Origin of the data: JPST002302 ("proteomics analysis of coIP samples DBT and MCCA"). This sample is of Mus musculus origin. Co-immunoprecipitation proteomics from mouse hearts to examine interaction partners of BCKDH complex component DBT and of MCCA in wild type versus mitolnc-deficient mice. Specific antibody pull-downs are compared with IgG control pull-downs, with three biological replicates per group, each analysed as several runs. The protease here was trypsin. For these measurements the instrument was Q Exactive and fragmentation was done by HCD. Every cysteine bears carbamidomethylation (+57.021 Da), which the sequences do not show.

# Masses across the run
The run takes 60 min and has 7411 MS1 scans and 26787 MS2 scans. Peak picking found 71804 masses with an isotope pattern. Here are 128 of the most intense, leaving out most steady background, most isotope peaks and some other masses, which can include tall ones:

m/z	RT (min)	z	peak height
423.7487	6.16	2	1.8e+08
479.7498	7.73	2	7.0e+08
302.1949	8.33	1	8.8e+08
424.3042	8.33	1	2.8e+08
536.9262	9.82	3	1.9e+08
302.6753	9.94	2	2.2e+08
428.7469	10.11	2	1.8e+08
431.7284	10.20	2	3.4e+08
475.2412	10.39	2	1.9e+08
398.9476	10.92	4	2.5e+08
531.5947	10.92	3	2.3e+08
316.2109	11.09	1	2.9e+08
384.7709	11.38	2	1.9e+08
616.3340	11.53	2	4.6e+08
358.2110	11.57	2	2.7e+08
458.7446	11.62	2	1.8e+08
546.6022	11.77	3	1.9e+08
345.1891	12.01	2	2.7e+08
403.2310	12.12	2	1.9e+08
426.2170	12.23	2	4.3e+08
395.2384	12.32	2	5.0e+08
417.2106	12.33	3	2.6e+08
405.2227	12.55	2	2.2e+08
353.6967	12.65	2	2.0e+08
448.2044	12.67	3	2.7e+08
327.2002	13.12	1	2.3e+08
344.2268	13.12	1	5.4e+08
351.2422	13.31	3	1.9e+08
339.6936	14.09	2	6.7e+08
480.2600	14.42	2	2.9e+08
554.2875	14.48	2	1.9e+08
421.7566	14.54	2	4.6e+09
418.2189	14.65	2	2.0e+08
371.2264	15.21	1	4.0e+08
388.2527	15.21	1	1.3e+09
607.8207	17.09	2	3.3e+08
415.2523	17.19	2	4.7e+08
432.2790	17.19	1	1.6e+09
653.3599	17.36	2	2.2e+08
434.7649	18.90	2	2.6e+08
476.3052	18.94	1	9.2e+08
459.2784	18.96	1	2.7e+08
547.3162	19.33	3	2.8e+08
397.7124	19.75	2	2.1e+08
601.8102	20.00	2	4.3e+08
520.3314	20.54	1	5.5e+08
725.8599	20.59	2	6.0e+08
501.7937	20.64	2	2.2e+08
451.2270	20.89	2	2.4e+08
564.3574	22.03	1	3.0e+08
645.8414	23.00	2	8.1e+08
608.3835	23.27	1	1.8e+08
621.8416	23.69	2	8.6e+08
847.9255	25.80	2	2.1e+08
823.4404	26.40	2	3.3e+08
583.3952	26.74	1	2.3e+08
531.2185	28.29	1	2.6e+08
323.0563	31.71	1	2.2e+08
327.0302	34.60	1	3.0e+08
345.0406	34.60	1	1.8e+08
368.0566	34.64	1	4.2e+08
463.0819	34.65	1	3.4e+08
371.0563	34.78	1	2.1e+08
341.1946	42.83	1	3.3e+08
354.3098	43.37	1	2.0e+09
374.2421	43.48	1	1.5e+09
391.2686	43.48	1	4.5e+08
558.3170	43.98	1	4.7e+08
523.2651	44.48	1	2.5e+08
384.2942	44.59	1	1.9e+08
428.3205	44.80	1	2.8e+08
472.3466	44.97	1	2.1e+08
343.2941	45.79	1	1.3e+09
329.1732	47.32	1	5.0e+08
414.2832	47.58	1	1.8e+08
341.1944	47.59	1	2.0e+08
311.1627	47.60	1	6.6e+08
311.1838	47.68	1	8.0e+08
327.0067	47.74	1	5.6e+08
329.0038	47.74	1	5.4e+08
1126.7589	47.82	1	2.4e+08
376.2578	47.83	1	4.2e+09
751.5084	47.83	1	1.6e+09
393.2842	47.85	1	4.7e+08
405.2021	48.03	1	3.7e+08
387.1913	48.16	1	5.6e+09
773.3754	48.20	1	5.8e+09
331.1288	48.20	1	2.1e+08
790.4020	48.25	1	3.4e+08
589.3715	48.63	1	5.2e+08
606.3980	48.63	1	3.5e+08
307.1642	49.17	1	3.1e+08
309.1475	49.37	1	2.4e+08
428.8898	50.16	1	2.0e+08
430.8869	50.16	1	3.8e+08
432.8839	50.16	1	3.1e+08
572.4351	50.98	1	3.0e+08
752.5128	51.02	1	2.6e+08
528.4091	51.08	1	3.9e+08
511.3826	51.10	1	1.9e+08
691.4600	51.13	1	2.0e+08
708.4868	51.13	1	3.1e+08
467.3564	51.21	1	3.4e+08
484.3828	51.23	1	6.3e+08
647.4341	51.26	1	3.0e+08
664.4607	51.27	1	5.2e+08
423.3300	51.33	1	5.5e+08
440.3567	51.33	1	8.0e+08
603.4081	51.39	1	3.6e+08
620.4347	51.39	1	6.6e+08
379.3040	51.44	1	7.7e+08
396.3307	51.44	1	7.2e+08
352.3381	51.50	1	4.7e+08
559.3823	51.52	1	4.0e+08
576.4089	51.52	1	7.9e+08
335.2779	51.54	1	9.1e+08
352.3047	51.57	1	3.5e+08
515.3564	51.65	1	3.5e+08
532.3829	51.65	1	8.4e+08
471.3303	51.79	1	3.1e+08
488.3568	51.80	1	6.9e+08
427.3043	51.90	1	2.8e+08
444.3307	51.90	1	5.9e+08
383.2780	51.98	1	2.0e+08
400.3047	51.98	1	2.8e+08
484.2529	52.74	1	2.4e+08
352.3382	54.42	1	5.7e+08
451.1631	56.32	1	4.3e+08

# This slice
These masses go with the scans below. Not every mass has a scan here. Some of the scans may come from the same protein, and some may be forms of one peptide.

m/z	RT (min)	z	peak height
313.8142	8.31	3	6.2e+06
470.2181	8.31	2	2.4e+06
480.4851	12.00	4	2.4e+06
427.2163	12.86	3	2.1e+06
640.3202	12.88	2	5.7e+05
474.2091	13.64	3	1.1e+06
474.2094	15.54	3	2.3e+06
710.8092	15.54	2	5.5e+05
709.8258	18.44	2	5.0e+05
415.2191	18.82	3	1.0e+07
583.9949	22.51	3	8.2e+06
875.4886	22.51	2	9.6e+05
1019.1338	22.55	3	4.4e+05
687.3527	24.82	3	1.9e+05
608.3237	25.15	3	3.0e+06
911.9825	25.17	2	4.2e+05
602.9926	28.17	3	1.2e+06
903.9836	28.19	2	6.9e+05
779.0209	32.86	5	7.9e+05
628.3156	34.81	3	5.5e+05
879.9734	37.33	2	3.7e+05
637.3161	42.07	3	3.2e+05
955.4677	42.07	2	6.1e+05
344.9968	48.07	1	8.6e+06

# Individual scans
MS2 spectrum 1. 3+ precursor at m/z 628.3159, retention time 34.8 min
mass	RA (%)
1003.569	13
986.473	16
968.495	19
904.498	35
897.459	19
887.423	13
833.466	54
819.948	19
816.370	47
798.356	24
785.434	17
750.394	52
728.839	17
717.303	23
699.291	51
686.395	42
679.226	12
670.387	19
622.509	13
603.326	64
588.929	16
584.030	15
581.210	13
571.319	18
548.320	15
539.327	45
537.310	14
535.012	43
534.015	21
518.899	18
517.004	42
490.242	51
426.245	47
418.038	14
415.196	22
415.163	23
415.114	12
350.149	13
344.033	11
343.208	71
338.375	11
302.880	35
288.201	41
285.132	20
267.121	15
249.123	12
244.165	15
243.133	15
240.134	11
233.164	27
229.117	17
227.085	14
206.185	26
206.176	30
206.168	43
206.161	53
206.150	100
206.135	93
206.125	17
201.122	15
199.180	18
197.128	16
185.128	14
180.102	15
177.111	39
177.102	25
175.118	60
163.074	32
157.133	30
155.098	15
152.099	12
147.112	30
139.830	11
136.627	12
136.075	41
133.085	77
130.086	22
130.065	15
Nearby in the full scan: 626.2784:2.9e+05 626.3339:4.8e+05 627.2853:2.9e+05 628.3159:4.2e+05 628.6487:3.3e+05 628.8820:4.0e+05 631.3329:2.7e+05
Call: VN[Deamidated]GSEQTVVAFFIM[Oxidation]PAR (0.95) or VNGSEQ[Deamidated]TVVAFFIM[Oxidation]PAR (0.05)
These differ only in where the modification sits.
Source protein: Glycogen [starch] synthase, muscle (Gys1, Q9Z1E4)
Peak assignments under the best match:
175.118 → y1
343.208 → y3
426.245 → y4-CH4SO
490.242 → y4
539.327 → y5-CH4SO
603.326 → y5
686.395 → y6-CH4SO
699.291 → b7-H2O
717.303 → b7
750.394 → y6
798.356 → b8-H2O
816.370 → b8
833.466 → y7-CH4SO
897.459 → y7
904.498 → y8-CH4SO
968.495 → y8
986.473 → b10
1003.569 → y9-CH4SO

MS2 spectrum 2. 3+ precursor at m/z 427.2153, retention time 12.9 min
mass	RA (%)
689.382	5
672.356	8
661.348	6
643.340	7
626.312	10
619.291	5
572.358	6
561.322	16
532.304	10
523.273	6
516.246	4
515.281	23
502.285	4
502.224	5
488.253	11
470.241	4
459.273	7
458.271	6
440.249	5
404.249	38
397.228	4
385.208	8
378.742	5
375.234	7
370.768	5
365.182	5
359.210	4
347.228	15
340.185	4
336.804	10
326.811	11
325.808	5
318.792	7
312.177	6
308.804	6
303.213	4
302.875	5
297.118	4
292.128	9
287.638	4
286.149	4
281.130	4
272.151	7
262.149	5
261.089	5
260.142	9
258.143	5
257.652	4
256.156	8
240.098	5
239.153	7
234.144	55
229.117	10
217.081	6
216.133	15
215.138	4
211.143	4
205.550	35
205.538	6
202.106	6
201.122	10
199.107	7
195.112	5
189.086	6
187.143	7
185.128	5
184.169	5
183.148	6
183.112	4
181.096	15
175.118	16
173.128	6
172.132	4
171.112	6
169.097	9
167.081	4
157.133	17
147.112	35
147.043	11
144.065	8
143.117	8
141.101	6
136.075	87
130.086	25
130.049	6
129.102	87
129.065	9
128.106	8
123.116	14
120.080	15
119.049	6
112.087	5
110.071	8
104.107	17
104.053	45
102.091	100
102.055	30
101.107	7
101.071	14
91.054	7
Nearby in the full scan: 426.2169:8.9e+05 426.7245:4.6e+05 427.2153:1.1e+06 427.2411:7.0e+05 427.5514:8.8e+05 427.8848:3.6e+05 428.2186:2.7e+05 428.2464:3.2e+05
Call: MKVEMEQGLSK (0.99)
Source protein: Hexokinase-2 (Hk2, O08528)
Peak assignments:
101.071 → Imm-Q
101.107 → Imm-K
102.055 → Imm-E
104.053 → Imm-M
129.102 → y1-H2O
130.086 → y1-NH3
147.112 → y1
216.133 → y2-H2O
234.144 → y2
257.652 → y5-H2O^2
258.143 → y5-NH3^2
260.142 → b2
347.228 → y3
359.210 → b3
404.249 → y4
470.241 → b4-H2O
488.253 → b4
515.281 → y5-NH3
532.304 → y5
619.291 → b5
643.340 → y6-H2O
661.348 → y6

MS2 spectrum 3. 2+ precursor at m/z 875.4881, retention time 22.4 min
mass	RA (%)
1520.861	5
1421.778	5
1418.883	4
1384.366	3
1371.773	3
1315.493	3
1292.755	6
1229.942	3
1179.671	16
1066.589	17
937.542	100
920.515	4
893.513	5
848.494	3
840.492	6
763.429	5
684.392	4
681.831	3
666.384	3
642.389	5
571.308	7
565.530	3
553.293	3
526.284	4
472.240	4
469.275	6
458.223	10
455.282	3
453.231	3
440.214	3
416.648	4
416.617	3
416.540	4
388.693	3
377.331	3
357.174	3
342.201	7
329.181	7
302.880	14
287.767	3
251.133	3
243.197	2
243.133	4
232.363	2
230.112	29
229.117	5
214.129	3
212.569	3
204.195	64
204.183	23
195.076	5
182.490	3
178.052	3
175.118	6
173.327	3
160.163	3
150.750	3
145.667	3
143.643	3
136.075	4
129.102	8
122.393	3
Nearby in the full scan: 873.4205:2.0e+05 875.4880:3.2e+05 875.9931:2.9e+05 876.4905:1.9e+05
Call: TQVELLEPPTPELKR (0.99)
Source protein: Glycogen [starch] synthase, muscle (Gys1, Q9Z1E4)
Peak assignments:
175.118 → y1
229.117 → internal VE
230.112 → b2
243.133 → internal EL
329.181 → b3
342.201 → internal VEL
357.174 → internal QVE
440.214 → b4-H2O
455.282 → internal VELL
458.223 → b4
469.275 → y8^2
553.293 → b5-H2O
571.308 → b5
642.389 → y5
666.384 → b6-H2O
684.392 → b6
840.492 → y7
920.515 → y8-NH3
937.542 → y8
1066.589 → y9
1179.671 → y10
1292.755 → y11
1520.861 → y13

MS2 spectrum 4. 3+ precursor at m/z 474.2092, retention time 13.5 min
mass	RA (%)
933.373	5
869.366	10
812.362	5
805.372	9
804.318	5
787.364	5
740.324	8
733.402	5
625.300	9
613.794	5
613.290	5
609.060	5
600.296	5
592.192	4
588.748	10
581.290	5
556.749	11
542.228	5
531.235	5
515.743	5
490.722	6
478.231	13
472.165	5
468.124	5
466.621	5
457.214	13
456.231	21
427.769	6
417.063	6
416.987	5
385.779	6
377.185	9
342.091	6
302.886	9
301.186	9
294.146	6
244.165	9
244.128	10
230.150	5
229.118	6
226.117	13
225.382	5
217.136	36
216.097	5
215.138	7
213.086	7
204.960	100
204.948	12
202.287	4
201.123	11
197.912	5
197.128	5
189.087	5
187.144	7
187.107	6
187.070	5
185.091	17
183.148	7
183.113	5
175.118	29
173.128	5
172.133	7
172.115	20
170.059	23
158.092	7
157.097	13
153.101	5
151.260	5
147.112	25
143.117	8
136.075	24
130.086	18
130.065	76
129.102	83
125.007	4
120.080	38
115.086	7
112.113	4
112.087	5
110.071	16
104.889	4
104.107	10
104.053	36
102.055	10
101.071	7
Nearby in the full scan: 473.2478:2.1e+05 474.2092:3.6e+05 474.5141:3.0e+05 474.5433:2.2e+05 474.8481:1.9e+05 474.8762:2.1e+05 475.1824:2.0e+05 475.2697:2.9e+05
Call: MLDKEDFTM[Oxidation]M[Oxidation]K (0.99)
Source protein: Glycogen [starch] synthase, muscle (Gys1, Q9Z1E4)
Peak assignments:
102.055 → Imm-E
104.053 → Imm-M
120.080 → Imm-F
129.102 → y1-H2O
130.086 → y1-NH3
147.112 → y1
217.136 → a2
230.150 → y2-CH4SO
294.146 → y2
377.185 → y3-CH4SO
478.231 → y4-CH4SO
490.722 → b8^2
531.235 → y8^2
542.228 → y4
556.749 → y9-CH4SO^2
588.748 → y9^2
625.300 → y5-CH4SO
740.324 → y6-CH4SO
804.318 → y6
869.366 → y7-CH4SO
933.373 → y7

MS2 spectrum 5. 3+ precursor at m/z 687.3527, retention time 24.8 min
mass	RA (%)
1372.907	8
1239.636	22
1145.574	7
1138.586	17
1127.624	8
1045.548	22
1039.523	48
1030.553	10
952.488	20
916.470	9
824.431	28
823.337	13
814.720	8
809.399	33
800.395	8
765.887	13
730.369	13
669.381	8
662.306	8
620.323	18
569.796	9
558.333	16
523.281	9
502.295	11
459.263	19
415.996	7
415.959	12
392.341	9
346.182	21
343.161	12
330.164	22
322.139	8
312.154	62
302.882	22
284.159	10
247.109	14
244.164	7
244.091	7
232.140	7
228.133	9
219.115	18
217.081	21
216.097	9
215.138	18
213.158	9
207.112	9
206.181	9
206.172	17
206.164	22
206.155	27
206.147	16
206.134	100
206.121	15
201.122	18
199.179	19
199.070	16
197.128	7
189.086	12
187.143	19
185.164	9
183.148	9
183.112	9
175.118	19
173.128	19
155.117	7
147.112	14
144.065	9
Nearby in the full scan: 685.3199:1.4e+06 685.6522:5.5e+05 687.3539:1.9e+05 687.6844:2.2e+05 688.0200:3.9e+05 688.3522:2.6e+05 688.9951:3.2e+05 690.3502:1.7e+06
Call: DTLISAGYTVSQHEVLGGGR (0.99)
Source protein: Myosin light chain kinase 3 (Mylk3, Q3UIZ8)
Peak assignments:
173.128 → internal IS-CO
175.118 → y1
183.112 → internal IS-H2O
185.164 → internal VL-CO
187.143 → internal TL-CO
189.086 → a2
197.128 → internal TL-H2O
199.070 → b2-H2O
201.122 → internal IS
213.158 → internal VL
215.138 → internal TL
216.097 → internal SQ
217.081 → b2
228.133 → internal LGG
232.140 → y2
312.154 → b3-H2O
322.139 → internal GYT
330.164 → b3
346.182 → y4
459.263 → y5
558.333 → y6
569.796 → y11^2
620.323 → y12^2
730.369 → y14^2
765.887 → y15^2
800.395 → y16-H2O^2
809.399 → y16^2
824.431 → y8
952.488 → y9
1039.523 → y10
1138.586 → y11
1239.636 → y12

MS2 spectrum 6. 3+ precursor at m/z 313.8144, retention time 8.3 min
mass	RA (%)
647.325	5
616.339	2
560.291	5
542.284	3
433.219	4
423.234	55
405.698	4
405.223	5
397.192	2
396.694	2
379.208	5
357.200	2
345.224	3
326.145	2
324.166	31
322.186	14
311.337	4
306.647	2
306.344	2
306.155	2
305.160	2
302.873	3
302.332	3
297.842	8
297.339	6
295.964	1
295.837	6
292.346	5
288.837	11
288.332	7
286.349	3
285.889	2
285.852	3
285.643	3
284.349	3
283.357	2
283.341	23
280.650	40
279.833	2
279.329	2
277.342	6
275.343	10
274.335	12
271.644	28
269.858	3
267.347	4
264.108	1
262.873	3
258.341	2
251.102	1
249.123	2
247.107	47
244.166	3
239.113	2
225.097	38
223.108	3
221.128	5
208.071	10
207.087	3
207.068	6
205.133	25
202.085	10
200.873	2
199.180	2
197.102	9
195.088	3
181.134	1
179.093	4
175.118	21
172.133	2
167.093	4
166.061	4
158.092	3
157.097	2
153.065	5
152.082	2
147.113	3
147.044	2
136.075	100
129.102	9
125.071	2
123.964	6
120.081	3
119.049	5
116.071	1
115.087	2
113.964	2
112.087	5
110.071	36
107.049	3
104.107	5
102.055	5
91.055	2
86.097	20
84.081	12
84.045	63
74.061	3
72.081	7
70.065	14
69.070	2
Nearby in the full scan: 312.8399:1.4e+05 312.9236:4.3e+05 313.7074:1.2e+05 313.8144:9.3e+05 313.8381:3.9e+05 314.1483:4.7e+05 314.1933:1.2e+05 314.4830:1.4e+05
Call: EYSHTFR (0.99)
Source protein: Small ribosomal subunit protein mS39 (Ptcd3, Q14C51)
Peak assignments:
74.061 → Imm-T
84.045 → Imm-E-H2O
102.055 → a1
110.071 → Imm-H
112.087 → Imm-R-NH3
120.081 → Imm-F
136.075 → Imm-Y
158.092 → y1-NH3
175.118 → y1
197.102 → internal SH-CO
207.087 → internal SH-H2O
221.128 → internal TF-CO
223.108 → internal YS-CO
225.097 → internal SH
239.113 → internal HT
249.123 → internal TF
251.102 → internal YS
271.644 → y4-H2O^2
280.650 → y4^2
305.160 → y2-NH3
322.186 → y2
324.166 → y5^2
326.145 → internal SHT
396.694 → y6-H2O^2
397.192 → y6-H2O^2 iso1
405.223 → y3-H2O
405.698 → y6^2
423.234 → y3
542.284 → y4-H2O
560.291 → y4
647.325 → y5

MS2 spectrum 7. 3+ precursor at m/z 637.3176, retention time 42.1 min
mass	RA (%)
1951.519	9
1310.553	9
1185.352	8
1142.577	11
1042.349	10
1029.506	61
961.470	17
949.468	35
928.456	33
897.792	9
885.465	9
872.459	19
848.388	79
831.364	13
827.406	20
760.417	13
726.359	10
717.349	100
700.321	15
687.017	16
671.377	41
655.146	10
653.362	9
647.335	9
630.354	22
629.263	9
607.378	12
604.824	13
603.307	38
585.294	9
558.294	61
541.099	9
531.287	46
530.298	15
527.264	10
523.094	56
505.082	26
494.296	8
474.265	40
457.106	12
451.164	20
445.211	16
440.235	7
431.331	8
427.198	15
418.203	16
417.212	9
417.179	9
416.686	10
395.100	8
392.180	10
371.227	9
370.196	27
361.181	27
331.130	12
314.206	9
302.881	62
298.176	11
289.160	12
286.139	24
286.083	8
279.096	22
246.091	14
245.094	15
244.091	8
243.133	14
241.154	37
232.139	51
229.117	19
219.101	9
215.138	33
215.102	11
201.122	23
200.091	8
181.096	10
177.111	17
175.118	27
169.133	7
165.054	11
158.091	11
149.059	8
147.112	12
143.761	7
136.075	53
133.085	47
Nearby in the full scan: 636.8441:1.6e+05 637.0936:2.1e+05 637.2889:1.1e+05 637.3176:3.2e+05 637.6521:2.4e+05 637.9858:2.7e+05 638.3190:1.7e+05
Call: M[Oxidation]PSLIIYDIMNELEGR (0.99)
Source protein: Small ribosomal subunit protein mS39 (Ptcd3, Q14C51)
Peak assignments:
136.075 → Imm-Y
158.091 → y1-NH3
175.118 → y1
181.096 → y3^2
232.139 → y2
245.094 → b2
298.176 → internal PSL
314.206 → internal SLI
361.181 → y3
392.180 → internal IYD
417.212 → a4
427.198 → b4-H2O
445.211 → b4
474.265 → y4
494.296 → b5-CH4SO
530.298 → a5
558.294 → b5
585.294 → y5-H2O
603.307 → y5
607.378 → b6-CH4SO
653.362 → b6-H2O
671.377 → b6
700.321 → y6-NH3
717.349 → y6
831.364 → y7-NH3
848.388 → y7
885.465 → b8-CH4SO
949.468 → b8
961.470 → y8

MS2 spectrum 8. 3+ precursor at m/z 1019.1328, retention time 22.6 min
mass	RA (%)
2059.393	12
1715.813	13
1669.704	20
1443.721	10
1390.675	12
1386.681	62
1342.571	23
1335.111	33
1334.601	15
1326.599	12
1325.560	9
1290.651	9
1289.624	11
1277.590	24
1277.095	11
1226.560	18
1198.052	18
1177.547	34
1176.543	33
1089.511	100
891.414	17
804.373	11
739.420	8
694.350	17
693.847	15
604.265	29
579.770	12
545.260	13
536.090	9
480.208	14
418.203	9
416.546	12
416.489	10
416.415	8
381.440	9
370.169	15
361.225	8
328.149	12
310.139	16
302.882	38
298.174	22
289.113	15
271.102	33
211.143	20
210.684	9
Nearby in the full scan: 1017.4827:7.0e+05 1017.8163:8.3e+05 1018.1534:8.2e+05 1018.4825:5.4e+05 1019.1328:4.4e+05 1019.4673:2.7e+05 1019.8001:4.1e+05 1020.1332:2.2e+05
Call: SNSVDTGPSSSLSTPTEPLSPTSSLGEERN with a sodium ion in place of a proton (+21.982 Da) (unlocalised) (0.40)
Source protein: Glycogen [starch] synthase, muscle (Gys1, Q9Z1E4), if the peptide is right
Peak assignments:
211.143 → internal PL
271.102 → b3-H2O
289.113 → b3
298.174 → internal PLS
370.169 → b4-H2O
418.203 → y3
545.260 → y10^2
579.770 → y11-H2O^2
693.847 → y13^2
694.350 → y13^2 iso1
804.373 → y7
891.414 → y8
1089.511 → y10
1176.543 → y11
1177.547 → y11 iso1
1198.052 → y23^2
1226.560 → y24^2
1277.095 → y25^2
1277.590 → y25^2 iso1
1289.624 → y12
1334.601 → y26^2
1335.111 → y26^2 iso1
1386.681 → y13
1669.704 → b17

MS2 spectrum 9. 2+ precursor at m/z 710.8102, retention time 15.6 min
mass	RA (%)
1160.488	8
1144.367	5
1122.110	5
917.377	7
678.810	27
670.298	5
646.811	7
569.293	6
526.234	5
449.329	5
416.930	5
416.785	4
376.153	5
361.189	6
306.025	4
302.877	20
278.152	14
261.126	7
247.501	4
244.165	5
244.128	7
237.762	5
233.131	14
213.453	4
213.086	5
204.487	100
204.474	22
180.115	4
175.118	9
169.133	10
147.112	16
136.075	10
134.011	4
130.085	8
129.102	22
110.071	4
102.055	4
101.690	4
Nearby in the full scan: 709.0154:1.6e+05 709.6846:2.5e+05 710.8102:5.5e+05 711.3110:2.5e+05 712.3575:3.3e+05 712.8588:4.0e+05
Call: M[Oxidation]LDKEDFTM[Oxidation]MK (0.95)
Source protein: Glycogen [starch] synthase, muscle (Gys1, Q9Z1E4)
Peak assignments:
102.055 → Imm-E
129.102 → y1-H2O
130.085 → y1-NH3
147.112 → y1
233.131 → a2
261.126 → b2
278.152 → y2
361.189 → y3-CH4SO
376.153 → b3
526.234 → y4
569.293 → b5-CH4SO
678.810 → precursor-CH4SO^2
917.377 → y7
1160.488 → y9

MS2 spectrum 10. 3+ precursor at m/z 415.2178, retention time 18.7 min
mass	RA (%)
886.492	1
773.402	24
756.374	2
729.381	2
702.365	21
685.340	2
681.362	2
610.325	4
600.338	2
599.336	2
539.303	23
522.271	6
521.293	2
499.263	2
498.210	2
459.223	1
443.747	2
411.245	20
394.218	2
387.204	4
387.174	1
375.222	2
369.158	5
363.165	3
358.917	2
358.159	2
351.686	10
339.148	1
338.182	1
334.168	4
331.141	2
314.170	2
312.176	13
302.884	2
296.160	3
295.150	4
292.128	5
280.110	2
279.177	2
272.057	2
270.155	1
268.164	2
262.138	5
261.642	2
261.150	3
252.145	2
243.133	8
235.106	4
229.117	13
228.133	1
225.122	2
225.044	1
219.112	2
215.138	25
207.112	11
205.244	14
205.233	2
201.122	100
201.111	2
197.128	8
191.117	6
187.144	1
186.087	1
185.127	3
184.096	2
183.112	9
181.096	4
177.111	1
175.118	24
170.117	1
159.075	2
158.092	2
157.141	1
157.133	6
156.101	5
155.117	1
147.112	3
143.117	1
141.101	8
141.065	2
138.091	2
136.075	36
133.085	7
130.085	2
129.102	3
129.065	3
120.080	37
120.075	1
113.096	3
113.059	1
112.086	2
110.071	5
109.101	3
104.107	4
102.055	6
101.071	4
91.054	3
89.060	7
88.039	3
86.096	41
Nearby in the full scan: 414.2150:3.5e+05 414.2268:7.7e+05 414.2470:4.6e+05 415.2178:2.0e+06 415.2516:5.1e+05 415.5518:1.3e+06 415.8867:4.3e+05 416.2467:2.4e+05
Call: DLELAYQVHR (0.99)
Source protein: Small ribosomal subunit protein mS39 (Ptcd3, Q14C51)
Peak assignments:
86.096 → Imm-L/I
88.039 → a1
101.071 → Imm-Q
102.055 → Imm-E
110.071 → Imm-H
112.086 → Imm-R-NH3
136.075 → Imm-Y
157.133 → internal LA-CO
158.092 → y1-NH3
175.118 → y1
185.127 → internal LA
201.122 → a2
207.112 → internal AY-CO
215.138 → internal LE-CO
225.122 → internal LE-H2O
228.133 → internal QV
229.117 → b2
235.106 → internal AY
243.133 → internal LE
261.642 → y4-NH3^2
270.155 → y4^2
292.128 → internal YQ
295.150 → y2-NH3
296.160 → internal ELA-H2O
312.176 → y2
314.170 → internal ELA
351.686 → y5^2
358.159 → b3
363.165 → internal AYQ
387.204 → y6^2
394.218 → y3-NH3
411.245 → y3
443.747 → y7^2
499.263 → y8-H2O^2
521.293 → y4-H2O
522.271 → y4-NH3
539.303 → y4
685.340 → y5-NH3
702.365 → y5
756.374 → y6-NH3
773.402 → y6
886.492 → y7

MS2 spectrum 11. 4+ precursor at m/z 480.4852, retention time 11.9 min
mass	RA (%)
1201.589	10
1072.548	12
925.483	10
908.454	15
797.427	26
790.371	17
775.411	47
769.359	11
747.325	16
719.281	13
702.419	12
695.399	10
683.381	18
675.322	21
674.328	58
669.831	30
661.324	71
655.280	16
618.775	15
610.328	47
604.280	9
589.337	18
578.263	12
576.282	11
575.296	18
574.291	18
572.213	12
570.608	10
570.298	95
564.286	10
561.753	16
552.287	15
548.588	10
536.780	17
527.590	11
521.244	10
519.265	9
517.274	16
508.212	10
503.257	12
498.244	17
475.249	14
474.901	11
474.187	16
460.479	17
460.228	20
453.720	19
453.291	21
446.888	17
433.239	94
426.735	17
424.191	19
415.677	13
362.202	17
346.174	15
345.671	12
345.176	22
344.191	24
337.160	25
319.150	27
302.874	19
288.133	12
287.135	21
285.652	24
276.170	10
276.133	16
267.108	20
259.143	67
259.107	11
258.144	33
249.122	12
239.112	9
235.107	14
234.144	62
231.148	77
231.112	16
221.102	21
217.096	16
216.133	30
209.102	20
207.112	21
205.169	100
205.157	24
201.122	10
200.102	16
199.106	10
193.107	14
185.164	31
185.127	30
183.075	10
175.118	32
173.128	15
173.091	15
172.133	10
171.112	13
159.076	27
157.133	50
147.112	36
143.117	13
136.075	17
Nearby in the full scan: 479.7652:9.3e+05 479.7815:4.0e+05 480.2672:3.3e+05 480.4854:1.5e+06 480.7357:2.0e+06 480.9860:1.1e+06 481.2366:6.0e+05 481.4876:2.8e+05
Call: KFSAM[Oxidation]HEFQNLHAQSK (0.99)
Source protein: Glycogen [starch] synthase, muscle (Gys1, Q9Z1E4)
Peak assignments:
147.112 → y1
173.091 → y3-NH3^2
216.133 → y2-H2O
234.144 → y2
259.143 → b2-NH3
276.170 → b2
285.652 → y5^2
287.135 → internal AQS
337.160 → internal HAQ
344.191 → y3-H2O
345.176 → y3-NH3
346.174 → b3-NH3
362.202 → y3
415.677 → b7-NH3^2
424.191 → b7^2
433.239 → y4
446.888 → y11^3
503.257 → internal FQNL
517.274 → b5-CH4SO
536.780 → y9^2
548.588 → y14^3
552.287 → y5-H2O
561.753 → b9^2
570.298 → y5
618.775 → b10^2
669.831 → y11^2
675.322 → b11^2
683.381 → y6
797.427 → y7
908.454 → y8-NH3
925.483 → y8
1072.548 → y9
1201.589 → y10

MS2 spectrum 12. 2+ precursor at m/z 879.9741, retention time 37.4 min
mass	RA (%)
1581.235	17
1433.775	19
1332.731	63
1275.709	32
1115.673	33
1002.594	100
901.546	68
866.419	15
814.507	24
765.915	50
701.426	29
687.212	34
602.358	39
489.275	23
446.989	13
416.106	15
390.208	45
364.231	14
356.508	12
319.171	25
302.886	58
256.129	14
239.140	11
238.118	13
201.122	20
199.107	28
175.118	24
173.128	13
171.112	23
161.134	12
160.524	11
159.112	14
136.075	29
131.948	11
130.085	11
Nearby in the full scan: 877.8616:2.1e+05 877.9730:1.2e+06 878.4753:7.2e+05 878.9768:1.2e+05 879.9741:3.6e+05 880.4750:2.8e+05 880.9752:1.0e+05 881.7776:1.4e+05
Call: LDPTGCLTSLVLVASGR (0.99)
Source protein: Alpha-mannosidase 2C1 (Man2c1, Q91W89)
Peak assignments:
171.112 → internal VA
175.118 → y1
199.107 → internal PT
201.122 → a2
238.118 → internal PTG-H2O
256.129 → internal PTG
319.171 → y3
390.208 → y4
489.275 → y5
602.358 → y6
701.426 → y7
765.915 → y15^2
814.507 → y8
901.546 → y9
1002.594 → y10
1115.673 → y11
1275.709 → y12
1332.731 → y13
1433.775 → y14

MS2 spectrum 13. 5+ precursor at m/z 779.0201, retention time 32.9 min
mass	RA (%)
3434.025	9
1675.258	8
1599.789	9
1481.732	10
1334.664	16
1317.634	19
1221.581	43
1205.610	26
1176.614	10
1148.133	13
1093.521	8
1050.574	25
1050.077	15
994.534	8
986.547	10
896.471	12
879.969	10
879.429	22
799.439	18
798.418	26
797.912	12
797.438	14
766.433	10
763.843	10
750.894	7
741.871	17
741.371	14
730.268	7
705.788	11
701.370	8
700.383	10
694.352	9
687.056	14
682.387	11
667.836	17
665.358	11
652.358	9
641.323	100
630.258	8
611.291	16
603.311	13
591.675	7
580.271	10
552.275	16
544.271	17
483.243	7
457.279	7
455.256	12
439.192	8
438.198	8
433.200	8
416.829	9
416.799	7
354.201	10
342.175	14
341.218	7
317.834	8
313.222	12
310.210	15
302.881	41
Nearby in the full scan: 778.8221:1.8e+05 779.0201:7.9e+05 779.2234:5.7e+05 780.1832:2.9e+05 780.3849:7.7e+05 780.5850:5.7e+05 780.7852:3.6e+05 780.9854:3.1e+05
Call: LGGINNILVPHQRPSVFQQPVIFLGADVTHPPAGDGK at M+2 (0.50) or LGGINNILVPHQ[Deamidated]RPSVFQQPVIFLGADVTHPPAGDGK at M+1 (0.30)
Either deamidation, or the instrument picked a heavier isotope.
Source protein: Protein argonaute-3 (Ago3, Q8CJF9)
Peak assignments under the best match:
310.210 → internal LVP
313.222 → a4
341.218 → b4
342.175 → internal INN
438.198 → internal PPAGD
455.256 → b5
457.279 → internal PVIF
544.271 → y6
552.275 → b6-NH3
611.291 → y13^2
641.323 → y7
665.358 → b7-NH3
667.836 → y14^2
682.387 → b7
700.383 → b19^3
741.371 → y15^2
741.871 → y15^2 iso1
797.912 → y16^2
798.418 → y16^2 iso1
879.429 → y9
1050.077 → b19^2
1050.574 → b19^2 iso1
1093.521 → y11
1148.133 → b21^2
1221.581 → y13
1317.634 → y14-NH3
1334.664 → y14
1481.732 → y15

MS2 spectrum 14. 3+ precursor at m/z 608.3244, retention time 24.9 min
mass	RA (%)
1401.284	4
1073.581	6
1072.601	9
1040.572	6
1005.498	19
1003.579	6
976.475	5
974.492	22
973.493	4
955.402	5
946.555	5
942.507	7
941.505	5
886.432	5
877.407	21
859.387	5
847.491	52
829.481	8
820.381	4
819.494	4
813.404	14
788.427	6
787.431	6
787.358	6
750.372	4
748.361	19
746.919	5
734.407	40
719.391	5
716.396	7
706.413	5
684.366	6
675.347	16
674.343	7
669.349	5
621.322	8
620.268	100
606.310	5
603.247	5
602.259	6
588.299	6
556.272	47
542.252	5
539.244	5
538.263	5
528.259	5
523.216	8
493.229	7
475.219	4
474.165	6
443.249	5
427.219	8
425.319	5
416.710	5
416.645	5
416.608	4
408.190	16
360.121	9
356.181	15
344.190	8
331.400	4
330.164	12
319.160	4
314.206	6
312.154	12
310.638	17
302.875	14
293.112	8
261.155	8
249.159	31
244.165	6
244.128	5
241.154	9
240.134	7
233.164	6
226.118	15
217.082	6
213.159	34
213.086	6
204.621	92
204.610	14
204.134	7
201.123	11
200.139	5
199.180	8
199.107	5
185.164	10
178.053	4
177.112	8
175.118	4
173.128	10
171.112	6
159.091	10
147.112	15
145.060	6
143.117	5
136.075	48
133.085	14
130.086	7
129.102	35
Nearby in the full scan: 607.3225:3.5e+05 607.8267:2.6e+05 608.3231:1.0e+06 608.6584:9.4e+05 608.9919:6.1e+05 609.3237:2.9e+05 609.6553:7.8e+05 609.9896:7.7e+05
Call: KLYESLLVGSLPDM[Oxidation]NK (0.99)
Source protein: Glycogen [starch] synthase, muscle (Gys1, Q9Z1E4)
Peak assignments:
129.102 → y1-H2O
130.086 → y1-NH3
136.075 → Imm-Y
147.112 → y1
244.128 → y2-NH3
261.155 → y2
310.638 → y5^2
312.154 → internal ESL-H2O
314.206 → internal SLL
330.164 → internal ESL
344.190 → y3-CH4SO
360.121 → internal PDM[Oxidation]
408.190 → y3
443.249 → internal ESLL
474.165 → internal PDM[Oxidation]N
493.229 → internal LYES
523.216 → y4
556.272 → y5-CH4SO
602.259 → y5-H2O
603.247 → y5-NH3
620.268 → y5
621.322 → b5
706.413 → a6
716.396 → b6-H2O
734.407 → b6
813.404 → y8-CH4SO
819.494 → a7
820.381 → y7
829.481 → b7-H2O
847.491 → b7
859.387 → y8-H2O
877.407 → y8
946.555 → b8
976.475 → y9
1003.579 → b9
1072.601 → b10-H2O
1073.581 → b10-NH3

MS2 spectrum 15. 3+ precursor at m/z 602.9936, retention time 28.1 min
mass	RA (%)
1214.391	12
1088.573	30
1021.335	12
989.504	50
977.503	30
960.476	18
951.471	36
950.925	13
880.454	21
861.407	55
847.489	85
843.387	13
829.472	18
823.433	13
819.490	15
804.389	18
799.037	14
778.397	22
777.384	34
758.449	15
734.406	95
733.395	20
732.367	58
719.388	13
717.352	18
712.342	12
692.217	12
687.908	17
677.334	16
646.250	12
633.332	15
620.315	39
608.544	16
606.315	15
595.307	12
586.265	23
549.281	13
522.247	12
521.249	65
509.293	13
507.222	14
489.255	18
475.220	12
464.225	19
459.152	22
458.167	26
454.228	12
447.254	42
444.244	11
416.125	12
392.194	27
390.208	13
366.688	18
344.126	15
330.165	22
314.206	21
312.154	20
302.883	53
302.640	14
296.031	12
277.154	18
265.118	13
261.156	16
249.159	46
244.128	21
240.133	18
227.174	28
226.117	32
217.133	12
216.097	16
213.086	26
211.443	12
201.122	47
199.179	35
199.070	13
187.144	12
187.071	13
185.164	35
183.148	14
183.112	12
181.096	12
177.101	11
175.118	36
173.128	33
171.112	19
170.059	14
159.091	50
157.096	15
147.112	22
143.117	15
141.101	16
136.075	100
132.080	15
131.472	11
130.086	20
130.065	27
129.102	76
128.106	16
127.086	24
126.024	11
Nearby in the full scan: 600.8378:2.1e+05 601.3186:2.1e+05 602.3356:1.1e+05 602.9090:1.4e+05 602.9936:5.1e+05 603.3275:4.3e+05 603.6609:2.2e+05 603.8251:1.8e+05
Compared with scan 14, this peptide measures about 15.99 Da lighter. Recurring here: that scan's b6, b7, y1 and y2. Moved by the same mass, divided by the ion's charge: scan 14's y3 to 392.194, y4 to 507.222, y5^2 to 302.640, y7 to 804.389, y8 to 861.407.
Call: KLYESLLVGSLPDMNK (0.99)
Source protein: Glycogen [starch] synthase, muscle (Gys1, Q9Z1E4)
Peak assignments:
129.102 → y1-H2O
130.086 → y1-NH3
136.075 → Imm-Y
147.112 → y1
244.128 → y2-NH3
261.156 → y2
302.640 → y5^2
312.154 → internal ESL-H2O
314.206 → internal SLL
330.165 → internal ESL
344.126 → internal PDM
392.194 → y3
458.167 → internal PDMN
507.222 → y4
586.265 → y5-H2O
717.352 → y6
734.406 → b6
804.389 → y7
819.490 → a7
829.472 → b7-H2O
847.489 → b7
861.407 → y8
960.476 → y9

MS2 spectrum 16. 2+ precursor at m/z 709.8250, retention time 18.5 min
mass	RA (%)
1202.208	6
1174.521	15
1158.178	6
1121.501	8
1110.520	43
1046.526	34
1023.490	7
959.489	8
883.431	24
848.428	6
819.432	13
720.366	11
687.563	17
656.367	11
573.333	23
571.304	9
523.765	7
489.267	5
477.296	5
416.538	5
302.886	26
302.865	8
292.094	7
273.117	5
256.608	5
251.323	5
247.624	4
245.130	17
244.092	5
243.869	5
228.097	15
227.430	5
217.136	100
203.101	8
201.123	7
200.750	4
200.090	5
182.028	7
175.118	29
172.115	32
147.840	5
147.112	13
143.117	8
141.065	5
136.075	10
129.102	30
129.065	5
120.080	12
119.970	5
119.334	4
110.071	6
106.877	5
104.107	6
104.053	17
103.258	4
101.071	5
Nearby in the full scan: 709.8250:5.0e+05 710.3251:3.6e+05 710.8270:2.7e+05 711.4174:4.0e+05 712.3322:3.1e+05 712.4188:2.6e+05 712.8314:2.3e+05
Call: MISGM[Oxidation]YM[Oxidation]GELVR (0.90)
Source protein: Hexokinase-2 (Hk2, O08528)
Peak assignments:
104.053 → Imm-M
136.075 → Imm-Y
175.118 → y1
217.136 → a2
245.130 → b2
292.094 → internal SGM[Oxidation]
573.333 → y5
656.367 → y6-CH4SO
720.366 → y6
819.432 → y7-CH4SO
883.431 → y7
1023.490 → y9-CH4SO
1110.520 → y10-CH4SO
1174.521 → y10

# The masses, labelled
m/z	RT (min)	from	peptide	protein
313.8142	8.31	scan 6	EYSHTFR	Ptcd3
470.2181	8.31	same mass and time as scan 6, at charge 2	EYSHTFR	Ptcd3
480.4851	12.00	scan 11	KFSAM[Oxidation]HEFQNLHAQSK	Gys1
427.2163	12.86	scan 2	MKVEMEQGLSK	Hk2
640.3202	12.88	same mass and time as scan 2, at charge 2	MKVEMEQGLSK	Hk2
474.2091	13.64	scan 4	MLDKEDFTM[Oxidation]M[Oxidation]K	Gys1
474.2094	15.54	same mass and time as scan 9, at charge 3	M[Oxidation]LDKEDFTM[Oxidation]MK	Gys1
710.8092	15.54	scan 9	M[Oxidation]LDKEDFTM[Oxidation]MK	Gys1
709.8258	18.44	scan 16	MISGM[Oxidation]YM[Oxidation]GELVR	Hk2
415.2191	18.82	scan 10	DLELAYQVHR	Ptcd3
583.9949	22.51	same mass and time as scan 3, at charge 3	TQVELLEPPTPELKR	Gys1
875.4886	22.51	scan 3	TQVELLEPPTPELKR	Gys1
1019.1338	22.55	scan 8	SNSVDTGPSSSLSTPTEPLSPTSSLGEERN and a sodium ion in place of a proton (+21.982 Da), position not fixed by the fragments (only a guess)	Gys1, if the peptide is right
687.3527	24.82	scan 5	DTLISAGYTVSQHEVLGGGR	Mylk3
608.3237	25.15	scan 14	KLYESLLVGSLPDM[Oxidation]NK	Gys1
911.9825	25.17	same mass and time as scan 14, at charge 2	KLYESLLVGSLPDM[Oxidation]NK	Gys1
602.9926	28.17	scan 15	KLYESLLVGSLPDMNK	Gys1
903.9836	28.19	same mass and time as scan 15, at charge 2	KLYESLLVGSLPDMNK	Gys1
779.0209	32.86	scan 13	LGGINNILVPHQRPSVFQQPVIFLGADVTHPPAGDGK at M+2 (uncertain)	Ago3
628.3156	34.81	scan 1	VN[Deamidated]GSEQTVVAFFIM[Oxidation]PAR (site uncertain)	Gys1
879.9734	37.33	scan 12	LDPTGCLTSLVLVASGR	Man2c1
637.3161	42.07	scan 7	M[Oxidation]PSLIIYDIMNELEGR	Ptcd3
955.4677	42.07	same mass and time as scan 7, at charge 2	M[Oxidation]PSLIIYDIMNELEGR	Ptcd3
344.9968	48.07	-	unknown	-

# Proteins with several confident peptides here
- Scans 1, 3, 4, 9, 11, 14 and 15: 5 peptides of Glycogen [starch] synthase, muscle (Gys1, Q9Z1E4). These scans cover residues 75-89, 286-301, 355-371 and 403-429 of its 738 residues. Scan 8 may belong here too.
- Scans 2 and 16: 2 peptides of Hexokinase-2 (Hk2, O08528). These scans cover residues 296-307 and 491-501 of its 917 residues.
- Scans 6, 7 and 10: 3 peptides of Small ribosomal subunit protein mS39 (Ptcd3, Q14C51). These scans cover residues 388-403, 428-437 and 518-524 of its 685 residues.